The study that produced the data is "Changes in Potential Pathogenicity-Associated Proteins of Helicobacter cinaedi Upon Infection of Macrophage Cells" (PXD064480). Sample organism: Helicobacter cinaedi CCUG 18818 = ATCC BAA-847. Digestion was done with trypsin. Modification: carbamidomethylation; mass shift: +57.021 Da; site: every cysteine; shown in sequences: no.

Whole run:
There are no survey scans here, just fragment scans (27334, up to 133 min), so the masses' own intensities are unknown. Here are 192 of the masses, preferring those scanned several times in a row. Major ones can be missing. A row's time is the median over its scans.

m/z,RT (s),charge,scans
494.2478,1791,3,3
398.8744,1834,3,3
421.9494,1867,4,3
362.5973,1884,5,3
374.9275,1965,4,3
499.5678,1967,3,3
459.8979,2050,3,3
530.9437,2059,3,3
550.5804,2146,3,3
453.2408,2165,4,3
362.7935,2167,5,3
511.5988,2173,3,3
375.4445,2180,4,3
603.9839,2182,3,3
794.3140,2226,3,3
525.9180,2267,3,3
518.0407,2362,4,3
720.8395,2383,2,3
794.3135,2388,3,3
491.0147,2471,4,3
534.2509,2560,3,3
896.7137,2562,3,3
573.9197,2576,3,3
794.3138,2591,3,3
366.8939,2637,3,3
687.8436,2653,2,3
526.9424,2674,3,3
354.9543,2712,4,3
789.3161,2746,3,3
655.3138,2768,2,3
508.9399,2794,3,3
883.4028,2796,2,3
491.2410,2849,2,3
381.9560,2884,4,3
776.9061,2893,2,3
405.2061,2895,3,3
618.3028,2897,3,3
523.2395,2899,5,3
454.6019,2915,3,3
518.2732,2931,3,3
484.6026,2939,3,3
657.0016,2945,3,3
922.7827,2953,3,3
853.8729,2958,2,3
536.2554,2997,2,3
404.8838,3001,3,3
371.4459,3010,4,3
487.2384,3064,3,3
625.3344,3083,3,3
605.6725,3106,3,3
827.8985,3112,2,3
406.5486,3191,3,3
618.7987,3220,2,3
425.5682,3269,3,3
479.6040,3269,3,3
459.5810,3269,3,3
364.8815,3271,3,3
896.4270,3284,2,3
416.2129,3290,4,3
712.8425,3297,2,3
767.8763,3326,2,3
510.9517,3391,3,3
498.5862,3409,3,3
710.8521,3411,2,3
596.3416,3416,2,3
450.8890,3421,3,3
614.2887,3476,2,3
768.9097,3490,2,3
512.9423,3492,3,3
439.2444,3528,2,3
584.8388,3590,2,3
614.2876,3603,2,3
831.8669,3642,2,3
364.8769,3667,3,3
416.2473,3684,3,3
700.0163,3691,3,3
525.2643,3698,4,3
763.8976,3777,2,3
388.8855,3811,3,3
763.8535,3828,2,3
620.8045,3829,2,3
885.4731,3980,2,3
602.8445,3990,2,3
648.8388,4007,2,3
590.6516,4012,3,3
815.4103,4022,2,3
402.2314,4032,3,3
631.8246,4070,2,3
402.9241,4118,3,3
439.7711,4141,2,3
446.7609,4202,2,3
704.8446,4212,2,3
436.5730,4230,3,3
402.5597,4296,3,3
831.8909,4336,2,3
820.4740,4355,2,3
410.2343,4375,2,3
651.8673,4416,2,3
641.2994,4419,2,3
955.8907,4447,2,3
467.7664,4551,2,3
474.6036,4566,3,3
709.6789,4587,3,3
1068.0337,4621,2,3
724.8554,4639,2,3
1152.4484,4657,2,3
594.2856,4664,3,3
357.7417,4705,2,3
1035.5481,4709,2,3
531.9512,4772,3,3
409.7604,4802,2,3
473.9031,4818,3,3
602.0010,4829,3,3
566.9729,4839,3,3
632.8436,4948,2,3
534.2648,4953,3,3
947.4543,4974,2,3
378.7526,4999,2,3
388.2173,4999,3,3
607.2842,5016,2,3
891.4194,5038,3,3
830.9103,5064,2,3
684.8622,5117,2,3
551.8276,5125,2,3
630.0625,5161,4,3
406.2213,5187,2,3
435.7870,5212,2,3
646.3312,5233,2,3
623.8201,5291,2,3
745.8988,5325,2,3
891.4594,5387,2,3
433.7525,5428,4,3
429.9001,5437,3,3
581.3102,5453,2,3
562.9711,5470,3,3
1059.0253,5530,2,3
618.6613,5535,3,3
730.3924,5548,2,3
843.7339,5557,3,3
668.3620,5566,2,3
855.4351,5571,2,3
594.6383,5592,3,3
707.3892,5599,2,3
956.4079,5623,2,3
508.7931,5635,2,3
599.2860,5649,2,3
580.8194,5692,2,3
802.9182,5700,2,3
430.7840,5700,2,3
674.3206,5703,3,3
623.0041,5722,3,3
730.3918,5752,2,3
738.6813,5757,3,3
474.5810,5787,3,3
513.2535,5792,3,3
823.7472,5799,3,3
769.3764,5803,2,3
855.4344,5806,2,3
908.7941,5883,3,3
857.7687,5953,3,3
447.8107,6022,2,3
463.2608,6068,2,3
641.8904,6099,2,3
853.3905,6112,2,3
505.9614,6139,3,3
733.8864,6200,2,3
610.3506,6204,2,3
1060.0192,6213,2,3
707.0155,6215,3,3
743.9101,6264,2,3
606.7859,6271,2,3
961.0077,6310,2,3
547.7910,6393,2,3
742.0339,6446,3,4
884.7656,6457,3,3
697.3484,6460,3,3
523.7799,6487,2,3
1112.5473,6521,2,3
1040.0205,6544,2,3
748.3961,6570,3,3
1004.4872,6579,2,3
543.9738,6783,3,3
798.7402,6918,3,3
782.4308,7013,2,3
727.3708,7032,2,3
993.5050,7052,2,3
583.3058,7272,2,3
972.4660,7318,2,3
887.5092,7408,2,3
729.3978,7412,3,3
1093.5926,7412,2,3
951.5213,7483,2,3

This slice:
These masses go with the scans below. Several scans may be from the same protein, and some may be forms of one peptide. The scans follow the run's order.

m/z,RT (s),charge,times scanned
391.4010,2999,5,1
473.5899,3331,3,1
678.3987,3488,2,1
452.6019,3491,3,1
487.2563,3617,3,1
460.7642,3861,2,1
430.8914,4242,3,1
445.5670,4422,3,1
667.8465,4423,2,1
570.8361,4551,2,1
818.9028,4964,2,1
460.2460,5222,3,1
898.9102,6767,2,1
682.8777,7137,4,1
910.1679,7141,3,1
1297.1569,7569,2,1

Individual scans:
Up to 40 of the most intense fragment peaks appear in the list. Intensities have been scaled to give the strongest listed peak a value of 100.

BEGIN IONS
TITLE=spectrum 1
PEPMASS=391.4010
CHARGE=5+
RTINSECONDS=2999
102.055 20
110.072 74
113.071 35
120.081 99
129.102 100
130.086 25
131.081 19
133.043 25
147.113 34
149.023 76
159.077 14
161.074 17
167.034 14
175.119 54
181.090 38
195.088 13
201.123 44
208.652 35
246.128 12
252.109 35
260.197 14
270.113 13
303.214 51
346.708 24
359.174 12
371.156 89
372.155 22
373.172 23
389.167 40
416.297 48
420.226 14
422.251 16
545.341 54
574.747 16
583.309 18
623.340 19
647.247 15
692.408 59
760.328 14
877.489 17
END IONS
Interpretation: HNHLGGECKDIFELKR
Estimated confidence: 99%
Protein: Isoleucine--tRNA ligase (ileS, A0AAI8MPZ0)
Fragment assignments: {"102.055": "imm(E)", "110.072": "imm(H)", "120.081": "imm(F)", "133.043": "imm(C(cam))", "175.119": "y1", "195.088": "b3^2", "208.652": "y3^2", "252.109": "b2", "303.214": "y2", "346.708": "y5^2", "371.156": "b3-H2O", "373.172": "b7^2", "389.167": "b3", "416.297": "y3", "545.341": "y4", "574.747": "b10^2", "692.408": "y5"}

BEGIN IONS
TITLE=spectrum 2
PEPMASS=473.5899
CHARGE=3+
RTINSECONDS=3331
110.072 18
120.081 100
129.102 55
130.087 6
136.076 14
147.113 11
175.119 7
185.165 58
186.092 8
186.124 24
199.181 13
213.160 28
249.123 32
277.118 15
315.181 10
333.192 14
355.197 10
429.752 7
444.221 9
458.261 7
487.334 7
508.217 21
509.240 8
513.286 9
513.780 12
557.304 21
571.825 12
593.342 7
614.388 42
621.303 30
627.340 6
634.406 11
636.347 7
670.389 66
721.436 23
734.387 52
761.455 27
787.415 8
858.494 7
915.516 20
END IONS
Interpretation: FEVQGHSFAIRK
Estimated confidence: 99%
Protein: Isoleucine--tRNA ligase (ileS, A0AAI8MPZ0)
Fragment assignments: {"110.072": "imm(H)", "120.081": "imm(F)", "129.102": "y1-H2O", "130.087": "y1-NH3", "147.113": "y1", "249.123": "a2", "277.118": "b2", "429.752": "y7^2", "458.261": "y8^2", "487.334": "y4", "513.286": "y9-H2O^2", "513.780": "y9-NH3^2", "571.825": "y10^2", "627.340": "y11-H2O^2", "634.406": "y5", "636.347": "y11^2", "721.436": "y6", "858.494": "y7", "915.516": "y8"}

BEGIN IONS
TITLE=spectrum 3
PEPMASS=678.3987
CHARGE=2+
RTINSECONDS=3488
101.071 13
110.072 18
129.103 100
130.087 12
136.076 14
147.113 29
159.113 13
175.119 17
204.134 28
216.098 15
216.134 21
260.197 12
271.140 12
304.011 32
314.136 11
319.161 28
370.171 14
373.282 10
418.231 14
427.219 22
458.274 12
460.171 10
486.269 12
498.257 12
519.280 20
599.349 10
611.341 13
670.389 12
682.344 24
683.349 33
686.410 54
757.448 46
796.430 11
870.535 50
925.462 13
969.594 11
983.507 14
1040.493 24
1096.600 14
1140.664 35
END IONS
Interpretation: SKGNVIAPSEIIK
Estimated confidence: 99%
Protein: Isoleucine--tRNA ligase (ileS, A0AAI8MPZ0)
Fragment assignments: {"129.103": "y1-H2O", "130.087": "y1-NH3", "147.113": "y1", "216.134": "b2", "260.197": "y2", "271.140": "internal GNV", "314.136": "internal PSE", "370.171": "b4-NH3", "373.282": "y3", "427.219": "internal PSEI", "458.274": "a5", "486.269": "b5", "599.349": "b6", "670.389": "b7", "686.410": "y6", "757.448": "y7", "870.535": "y8", "969.594": "y9", "1096.600": "b11", "1140.664": "y11"}

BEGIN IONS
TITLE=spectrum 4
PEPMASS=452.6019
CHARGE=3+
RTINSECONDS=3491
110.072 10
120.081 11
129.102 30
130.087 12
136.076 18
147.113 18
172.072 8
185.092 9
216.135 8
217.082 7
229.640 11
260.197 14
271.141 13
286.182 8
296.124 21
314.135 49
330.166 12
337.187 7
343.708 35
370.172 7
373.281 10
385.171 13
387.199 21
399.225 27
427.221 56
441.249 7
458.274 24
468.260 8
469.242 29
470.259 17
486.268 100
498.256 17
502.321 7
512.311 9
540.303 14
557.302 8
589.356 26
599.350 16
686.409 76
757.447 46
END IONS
The same neutral mass as scan 3, at another charge and at about the same time. Shared peaks include scan 3's b2, b5, b6, y1, y2, y3, y6 and y7.
Interpretation: SKGNVIAPSEIIK
Estimated confidence: 99%
Protein: Isoleucine--tRNA ligase (ileS, A0AAI8MPZ0)
Fragment assignments: {"129.102": "y1-H2O", "130.087": "y1-NH3", "147.113": "y1", "172.072": "internal GN", "185.092": "internal PS", "216.135": "b2", "217.082": "internal SE", "260.197": "y2", "271.141": "internal GNV", "296.124": "internal PSE-H2O", "314.135": "internal PSE", "330.166": "internal SEI", "343.708": "y6^2", "370.172": "b4-NH3", "373.281": "y3", "385.171": "internal APSE", "387.199": "b4", "427.221": "internal PSEI", "458.274": "a5", "468.260": "b5-H2O", "469.242": "b5-NH3", "486.268": "b5", "502.321": "y4", "540.303": "internal PSEII", "589.356": "y5", "599.350": "b6", "686.409": "y6", "757.447": "y7"}

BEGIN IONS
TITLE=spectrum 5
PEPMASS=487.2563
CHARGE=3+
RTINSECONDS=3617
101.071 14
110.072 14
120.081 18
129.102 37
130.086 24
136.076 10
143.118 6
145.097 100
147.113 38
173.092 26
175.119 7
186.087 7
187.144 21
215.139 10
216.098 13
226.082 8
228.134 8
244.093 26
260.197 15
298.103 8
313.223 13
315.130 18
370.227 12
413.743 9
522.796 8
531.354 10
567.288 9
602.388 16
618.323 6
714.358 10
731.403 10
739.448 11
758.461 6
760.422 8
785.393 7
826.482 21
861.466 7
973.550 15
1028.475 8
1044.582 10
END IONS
Interpretation: TANEAFSHASLAIK
Estimated confidence: 99%
Protein: Isoleucine--tRNA ligase (ileS, A0AAI8MPZ0)
Fragment assignments: {"110.072": "imm(H)", "120.081": "imm(F)", "129.102": "y1-H2O", "130.086": "y1-NH3", "145.097": "a2", "147.113": "y1", "173.092": "b2", "186.087": "internal AN", "216.098": "internal NE-CO", "226.082": "internal NE-H2O", "244.093": "internal NE", "260.197": "y2", "313.223": "y3-H2O", "315.130": "internal ANE", "370.227": "y7^2", "413.743": "y8^2", "522.796": "y10^2", "531.354": "y5", "602.388": "y6", "739.448": "y7", "826.482": "y8", "973.550": "y9", "1044.582": "y10"}

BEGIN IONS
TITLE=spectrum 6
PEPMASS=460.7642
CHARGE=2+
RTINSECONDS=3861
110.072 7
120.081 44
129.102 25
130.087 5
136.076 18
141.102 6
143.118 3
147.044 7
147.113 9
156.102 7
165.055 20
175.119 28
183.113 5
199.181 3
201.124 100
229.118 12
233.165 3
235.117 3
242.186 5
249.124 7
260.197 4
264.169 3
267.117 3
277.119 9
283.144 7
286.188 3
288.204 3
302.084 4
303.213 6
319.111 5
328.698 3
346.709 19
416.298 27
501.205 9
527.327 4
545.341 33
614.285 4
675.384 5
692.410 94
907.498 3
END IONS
Compared with scan 1, this peptide measures about 1032.45 Da lighter. Shared peaks include that scan's y1, y2, y3, y4, y5 and y5^2.
Interpretation: DIFELKR
Estimated confidence: 99%
Protein: Isoleucine--tRNA ligase (ileS, A0AAI8MPZ0)
Fragment assignments: {"120.081": "imm(F)", "175.119": "y1", "201.124": "a2", "229.118": "b2", "242.186": "internal LK", "249.124": "internal FE-CO", "264.169": "y4-H2O^2", "277.119": "internal FE", "286.188": "y2-NH3", "303.213": "y2", "346.709": "y5^2", "416.298": "y3", "527.327": "y4-H2O", "545.341": "y4", "675.384": "y5-NH3", "692.410": "y5"}

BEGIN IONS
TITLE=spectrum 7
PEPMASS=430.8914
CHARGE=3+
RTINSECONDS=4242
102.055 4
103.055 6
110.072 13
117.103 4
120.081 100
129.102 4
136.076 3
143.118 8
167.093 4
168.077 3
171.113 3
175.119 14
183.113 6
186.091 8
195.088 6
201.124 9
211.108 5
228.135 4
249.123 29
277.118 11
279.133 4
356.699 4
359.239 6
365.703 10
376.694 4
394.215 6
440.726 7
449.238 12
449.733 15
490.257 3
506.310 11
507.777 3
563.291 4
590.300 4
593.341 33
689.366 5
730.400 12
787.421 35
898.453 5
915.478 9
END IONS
Relative to scan 2, this peptide measures about 128.10 Da lighter. Recurring here: scan 2's b2. Shifted by that mass, divided by the ion's charge: that scan's y4 to 359.239 (y3 here), y5 to 506.310 (y4 here), y6 to 593.341 (y5 here), y7 to 730.400 (y6 here), y7^2 to 365.703 (y6^2 here).
Interpretation: FEVQGHSFAIR
Estimated confidence: 99%
Protein: Isoleucine--tRNA ligase (ileS, A0AAI8MPZ0)
Fragment assignments: {"102.055": "imm(E)", "110.072": "imm(H)", "120.081": "imm(F)", "167.093": "internal GH-CO", "175.119": "y1", "195.088": "internal GH", "228.135": "internal VQ", "249.123": "a2", "277.118": "b2", "356.699": "y6-H2O^2", "359.239": "y3", "365.703": "y6^2", "394.215": "y7^2", "449.238": "y8-H2O^2", "449.733": "y8-NH3^2", "506.310": "y4", "507.777": "y9^2", "563.291": "y10-H2O^2", "593.341": "y5", "730.400": "y6", "787.421": "y7", "898.453": "y8-NH3", "915.478": "y8"}

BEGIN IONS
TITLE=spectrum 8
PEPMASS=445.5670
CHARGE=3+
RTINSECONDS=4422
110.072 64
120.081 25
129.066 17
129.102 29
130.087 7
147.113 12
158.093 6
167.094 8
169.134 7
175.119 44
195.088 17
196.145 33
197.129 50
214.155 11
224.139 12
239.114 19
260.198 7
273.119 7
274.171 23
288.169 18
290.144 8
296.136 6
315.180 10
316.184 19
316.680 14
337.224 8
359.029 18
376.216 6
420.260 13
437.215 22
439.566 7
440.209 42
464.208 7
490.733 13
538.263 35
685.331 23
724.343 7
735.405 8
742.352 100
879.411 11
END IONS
Interpretation: QILTHGFTFDR
Estimated confidence: 99%
Protein: Isoleucine--tRNA ligase (ileS, A0AAI8MPZ0)
Fragment assignments: {"110.072": "imm(H)", "120.081": "imm(F)", "158.093": "y1-NH3", "167.094": "internal HG-CO", "175.119": "y1", "195.088": "internal HG", "214.155": "a2", "224.139": "b2-H2O", "239.114": "internal TH", "273.119": "y2-NH3", "288.169": "b5-H2O^2", "290.144": "y2", "296.136": "internal THG", "316.680": "b6-H2O^2", "337.224": "b3-H2O", "437.215": "y3", "439.566": "p-H2O^3", "440.209": "y7^2", "490.733": "y8^2", "538.263": "y4", "685.331": "y5", "724.343": "y6-H2O", "742.352": "y6", "879.411": "y7"}

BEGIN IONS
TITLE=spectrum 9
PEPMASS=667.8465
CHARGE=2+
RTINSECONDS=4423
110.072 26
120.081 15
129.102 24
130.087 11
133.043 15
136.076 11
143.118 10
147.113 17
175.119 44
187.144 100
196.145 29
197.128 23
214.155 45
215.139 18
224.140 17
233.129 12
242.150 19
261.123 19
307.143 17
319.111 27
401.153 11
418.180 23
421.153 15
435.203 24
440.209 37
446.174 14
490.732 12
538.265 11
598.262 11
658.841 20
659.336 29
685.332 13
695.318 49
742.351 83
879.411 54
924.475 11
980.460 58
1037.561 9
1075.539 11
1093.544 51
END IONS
The same neutral mass as scan 8, at another charge and at about the same time. Shared peaks include scan 8's y1, y4, y5, y6, y7, y7^2 and y8^2.
Interpretation: QILTHGFTFDR
Estimated confidence: 99%
Protein: Isoleucine--tRNA ligase (ileS, A0AAI8MPZ0)
Fragment assignments: {"110.072": "imm(H)", "120.081": "imm(F)", "175.119": "y1", "187.144": "internal LT-CO", "197.128": "internal LT-H2O", "214.155": "a2", "215.139": "internal LT", "224.140": "b2-H2O", "242.150": "b2", "440.209": "y7^2", "490.732": "y8^2", "538.265": "y4", "658.841": "p-H2O^2", "659.336": "p-NH3^2", "685.332": "y5", "742.351": "y6", "879.411": "y7", "980.460": "y8", "1075.539": "y9-H2O", "1093.544": "y9"}

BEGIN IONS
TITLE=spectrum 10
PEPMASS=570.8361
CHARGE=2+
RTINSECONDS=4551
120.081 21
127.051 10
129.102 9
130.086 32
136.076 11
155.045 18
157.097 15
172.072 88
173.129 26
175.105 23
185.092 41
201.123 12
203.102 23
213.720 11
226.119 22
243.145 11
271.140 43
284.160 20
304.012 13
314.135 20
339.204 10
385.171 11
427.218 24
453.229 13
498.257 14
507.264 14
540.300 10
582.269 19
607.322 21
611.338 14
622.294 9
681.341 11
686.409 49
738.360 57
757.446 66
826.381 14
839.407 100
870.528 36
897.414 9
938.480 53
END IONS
Compared with scan 3, the neutral mass is about 215.13 Da lighter. Shared peaks include scan 3's y6, y7 and y8. Moved by the same mass: that scan's b5 to 271.140 (b3 here).
Interpretation: GNVIAPSEIIK
Estimated confidence: 90%
Protein: Isoleucine--tRNA ligase (ileS, A0AAI8MPZ0)
Fragment assignments: {"129.102": "y1-H2O", "130.086": "y1-NH3", "155.045": "b2-NH3", "172.072": "b2", "243.145": "a3", "271.140": "b3", "314.135": "internal PSE", "385.171": "internal APSE", "427.218": "internal PSEI", "540.300": "internal PSEII", "686.409": "y6", "757.446": "y7", "870.528": "y8"}

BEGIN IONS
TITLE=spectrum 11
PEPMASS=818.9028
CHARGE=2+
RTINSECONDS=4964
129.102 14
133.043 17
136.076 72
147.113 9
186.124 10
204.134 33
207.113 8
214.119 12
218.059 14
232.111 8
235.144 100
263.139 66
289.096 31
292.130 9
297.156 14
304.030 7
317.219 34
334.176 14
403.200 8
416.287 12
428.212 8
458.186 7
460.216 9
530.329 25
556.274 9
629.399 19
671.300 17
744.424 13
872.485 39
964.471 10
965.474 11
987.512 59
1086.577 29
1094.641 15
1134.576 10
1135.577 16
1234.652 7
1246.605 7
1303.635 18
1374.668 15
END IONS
Interpretation: VYAGCVDGADVNVLGK
Estimated confidence: 99%
Protein: Isoleucine--tRNA ligase (ileS, A0AAI8MPZ0)
Fragment assignments: {"129.102": "y1-H2O", "133.043": "imm(C(cam))", "136.076": "imm(Y)", "147.113": "y1", "186.124": "y2-H2O", "204.134": "y2", "214.119": "internal VN", "218.059": "internal GC", "235.144": "a2", "263.139": "b2", "289.096": "internal AGC", "292.130": "internal YAG", "317.219": "y3", "334.176": "b3", "416.287": "y4", "428.212": "internal DVNV", "530.329": "y5", "629.399": "y6", "744.424": "y7", "872.485": "y9", "987.512": "y10", "1086.577": "y11", "1246.605": "y12", "1303.635": "y13", "1374.668": "y14"}

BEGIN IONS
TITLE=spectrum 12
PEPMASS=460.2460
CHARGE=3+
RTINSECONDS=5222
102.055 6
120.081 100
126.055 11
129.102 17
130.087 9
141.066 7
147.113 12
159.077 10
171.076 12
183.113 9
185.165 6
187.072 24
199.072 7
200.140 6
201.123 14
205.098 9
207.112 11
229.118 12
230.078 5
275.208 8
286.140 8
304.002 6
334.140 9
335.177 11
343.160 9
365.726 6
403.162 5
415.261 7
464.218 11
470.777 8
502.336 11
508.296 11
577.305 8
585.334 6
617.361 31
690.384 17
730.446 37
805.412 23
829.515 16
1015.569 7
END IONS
Interpretation: ESFGEVLDNLKK
Estimated confidence: 99%
Protein: Isoleucine--tRNA ligase (ileS, A0AAI8MPZ0)
Fragment assignments: {"102.055": "a1", "120.081": "imm(F)", "129.102": "y1-H2O", "130.087": "y1-NH3", "147.113": "y1", "159.077": "internal GE-CO", "187.072": "internal GE", "199.072": "b2-H2O", "201.123": "internal EV-CO", "205.098": "internal FG", "229.118": "internal EV", "230.078": "internal DN", "275.208": "y2", "286.140": "internal GEV", "334.140": "internal FGE", "343.160": "internal LDN", "365.726": "y6^2", "403.162": "b4-H2O", "415.261": "y7^2", "470.777": "y8-H2O^2", "502.336": "y4", "508.296": "y9^2", "617.361": "y5", "730.446": "y6", "829.515": "y7", "1015.569": "y9"}

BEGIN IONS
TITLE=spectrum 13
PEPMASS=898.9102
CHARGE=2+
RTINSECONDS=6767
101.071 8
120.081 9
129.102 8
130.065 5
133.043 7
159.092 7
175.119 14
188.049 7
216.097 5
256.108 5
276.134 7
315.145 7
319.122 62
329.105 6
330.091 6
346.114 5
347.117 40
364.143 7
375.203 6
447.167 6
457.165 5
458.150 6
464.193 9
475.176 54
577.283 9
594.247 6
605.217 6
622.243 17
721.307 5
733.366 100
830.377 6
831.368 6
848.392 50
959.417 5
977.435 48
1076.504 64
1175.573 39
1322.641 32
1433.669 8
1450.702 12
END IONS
Interpretation: CWQFVVEN[+0.9840]GVLCER
Estimated confidence: 99%
Protein: Isoleucine--tRNA ligase (ileS, A0AAI8MPZ0)
Fragment assignments: {"101.071": "imm(Q)", "120.081": "imm(F)", "133.043": "a1", "159.092": "imm(W)", "175.119": "y1", "276.134": "internal QF", "315.145": "internal WQ", "319.122": "a2", "329.105": "b2-H2O", "347.117": "b2", "375.203": "internal QFV", "447.167": "y3-NH3", "457.165": "b3-H2O", "458.150": "b3-NH3", "464.193": "y3", "475.176": "b3", "594.247": "a4", "605.217": "b4-NH3", "622.243": "b4", "721.307": "b5", "733.366": "y6", "830.377": "y7-H2O", "831.368": "y7-NH3", "848.392": "y7", "959.417": "y8-H2O", "977.435": "y8", "1076.504": "y9", "1175.573": "y10", "1322.641": "y11", "1433.669": "y12-NH3", "1450.702": "y12"}

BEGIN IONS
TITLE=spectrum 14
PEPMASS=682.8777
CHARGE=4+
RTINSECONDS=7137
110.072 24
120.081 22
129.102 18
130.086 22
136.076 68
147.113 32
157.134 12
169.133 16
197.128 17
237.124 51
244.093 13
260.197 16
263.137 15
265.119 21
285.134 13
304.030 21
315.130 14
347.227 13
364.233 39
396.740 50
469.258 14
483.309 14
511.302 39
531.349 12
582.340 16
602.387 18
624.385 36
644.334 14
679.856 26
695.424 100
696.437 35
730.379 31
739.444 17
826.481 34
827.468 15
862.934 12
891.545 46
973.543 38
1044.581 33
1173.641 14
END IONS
Interpretation: LLHFIAPVLTYTANEAFSHASLAIK isolated at M+1
Estimated confidence: 99%
Protein: Isoleucine--tRNA ligase (ileS, A0AAI8MPZ0)
Fragment assignments: {"110.072": "imm(H)", "120.081": "imm(F)", "129.102": "y1-H2O", "130.086": "y1-NH3", "136.076": "imm(Y)", "147.113": "y1", "169.133": "internal PV-CO", "197.128": "internal PV", "237.124": "internal TY-CO", "244.093": "internal NE", "260.197": "y2", "265.119": "internal TY", "285.134": "internal HF", "315.130": "internal ANE", "364.233": "b3", "396.740": "b7^2", "469.258": "internal HFIA", "483.309": "a4", "511.302": "b4", "531.349": "y5", "602.387": "y6", "624.385": "b5", "644.334": "y12^2", "679.856": "y13^2", "695.424": "b6", "730.379": "y14^2", "739.444": "y7", "826.481": "y8", "891.545": "b8", "973.543": "y9", "1044.581": "y10"}

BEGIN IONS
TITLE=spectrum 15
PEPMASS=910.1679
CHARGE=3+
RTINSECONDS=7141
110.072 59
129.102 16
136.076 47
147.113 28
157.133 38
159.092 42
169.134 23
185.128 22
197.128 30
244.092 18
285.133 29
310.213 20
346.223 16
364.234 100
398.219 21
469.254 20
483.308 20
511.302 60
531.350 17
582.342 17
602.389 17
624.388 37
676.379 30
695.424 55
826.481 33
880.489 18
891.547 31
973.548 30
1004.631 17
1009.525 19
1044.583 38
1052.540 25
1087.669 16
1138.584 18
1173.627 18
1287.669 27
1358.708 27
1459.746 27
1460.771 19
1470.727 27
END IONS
Interpretation: LLHFIAPVLTYTANEAFSHASLAIK isolated at M+1
Estimated confidence: 99%
Protein: Isoleucine--tRNA ligase (ileS, A0AAI8MPZ0)
Fragment assignments: {"110.072": "imm(H)", "129.102": "y1-H2O", "136.076": "imm(Y)", "147.113": "y1", "157.133": "internal IA-CO", "169.134": "internal PV-CO", "185.128": "internal IA", "197.128": "internal PV", "244.092": "internal NE", "285.133": "internal HF", "310.213": "internal PVL", "346.223": "b3-H2O", "364.234": "b3", "398.219": "internal LHF", "469.254": "internal HFIA", "483.308": "a4", "511.302": "b4", "531.350": "y5", "602.389": "y6", "624.388": "b5", "695.424": "b6", "826.481": "y8", "891.547": "b8", "973.548": "y9", "1004.631": "b9", "1044.583": "y10", "1087.669": "b10-H2O", "1173.627": "y11", "1287.669": "y12", "1358.708": "y13", "1459.746": "y14"}

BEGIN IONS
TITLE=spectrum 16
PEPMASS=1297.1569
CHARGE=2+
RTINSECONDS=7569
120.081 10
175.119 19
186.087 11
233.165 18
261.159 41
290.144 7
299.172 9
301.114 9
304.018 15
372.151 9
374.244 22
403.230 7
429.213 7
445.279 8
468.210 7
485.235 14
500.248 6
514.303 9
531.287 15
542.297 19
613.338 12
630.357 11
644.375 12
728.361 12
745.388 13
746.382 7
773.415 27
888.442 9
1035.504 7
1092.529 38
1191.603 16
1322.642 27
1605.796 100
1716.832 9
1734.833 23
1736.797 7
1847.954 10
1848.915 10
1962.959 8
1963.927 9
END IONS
Interpretation: FLLANADIEPSVMVGFDELGAIDR isolated at M+1
Estimated confidence: 99%
Protein: Isoleucine--tRNA ligase (ileS, A0AAI8MPZ0)
Fragment assignments: {"120.081": "imm(F)", "175.119": "y1", "186.087": "internal AN", "233.165": "a2", "261.159": "b2", "290.144": "y2", "299.172": "internal LAN", "301.114": "internal NAD", "372.151": "internal ANAD", "374.244": "b3", "403.230": "y3", "445.279": "b4", "531.287": "y5", "542.297": "b5-NH3", "613.338": "b6-NH3", "630.357": "b6", "644.375": "y6", "728.361": "b7-NH3", "745.388": "b7", "773.415": "y7", "888.442": "y8", "1035.504": "y9", "1092.529": "y10", "1191.603": "y11", "1322.642": "y12", "1605.796": "y15", "1716.832": "y16-H2O", "1734.833": "y16", "1962.959": "y18"}

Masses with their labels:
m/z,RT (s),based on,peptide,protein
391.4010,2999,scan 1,HNHLGGECKDIFELKR,ileS
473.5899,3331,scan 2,FEVQGHSFAIRK,ileS
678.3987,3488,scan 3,SKGNVIAPSEIIK,ileS
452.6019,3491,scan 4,SKGNVIAPSEIIK,ileS
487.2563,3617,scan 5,TANEAFSHASLAIK,ileS
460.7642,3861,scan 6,DIFELKR,ileS
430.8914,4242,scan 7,FEVQGHSFAIR,ileS
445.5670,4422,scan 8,QILTHGFTFDR,ileS
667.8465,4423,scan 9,QILTHGFTFDR,ileS
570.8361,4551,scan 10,GNVIAPSEIIK,ileS
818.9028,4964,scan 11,VYAGCVDGADVNVLGK,ileS
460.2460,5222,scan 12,ESFGEVLDNLKK,ileS
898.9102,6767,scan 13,CWQFVVEN[+0.9840]GVLCER,ileS
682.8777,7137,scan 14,LLHFIAPVLTYTANEAFSHASLAIK isolated at M+1,ileS
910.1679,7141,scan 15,LLHFIAPVLTYTANEAFSHASLAIK isolated at M+1,ileS
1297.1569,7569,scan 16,FLLANADIEPSVMVGFDELGAIDR isolated at M+1,ileS

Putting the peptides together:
- Scans 1, 2, 3, 4, 5, 6, 7, 8, 9, 10, 11, 12, 13, 14, 15 and 16: 13 peptides of Isoleucine--tRNA ligase (ileS, A0AAI8MPZ0). These scans cover residues 599-609, 617-629, 672-695, 768-808, 831-842, 878-905 and 914-927 of its 935 residues.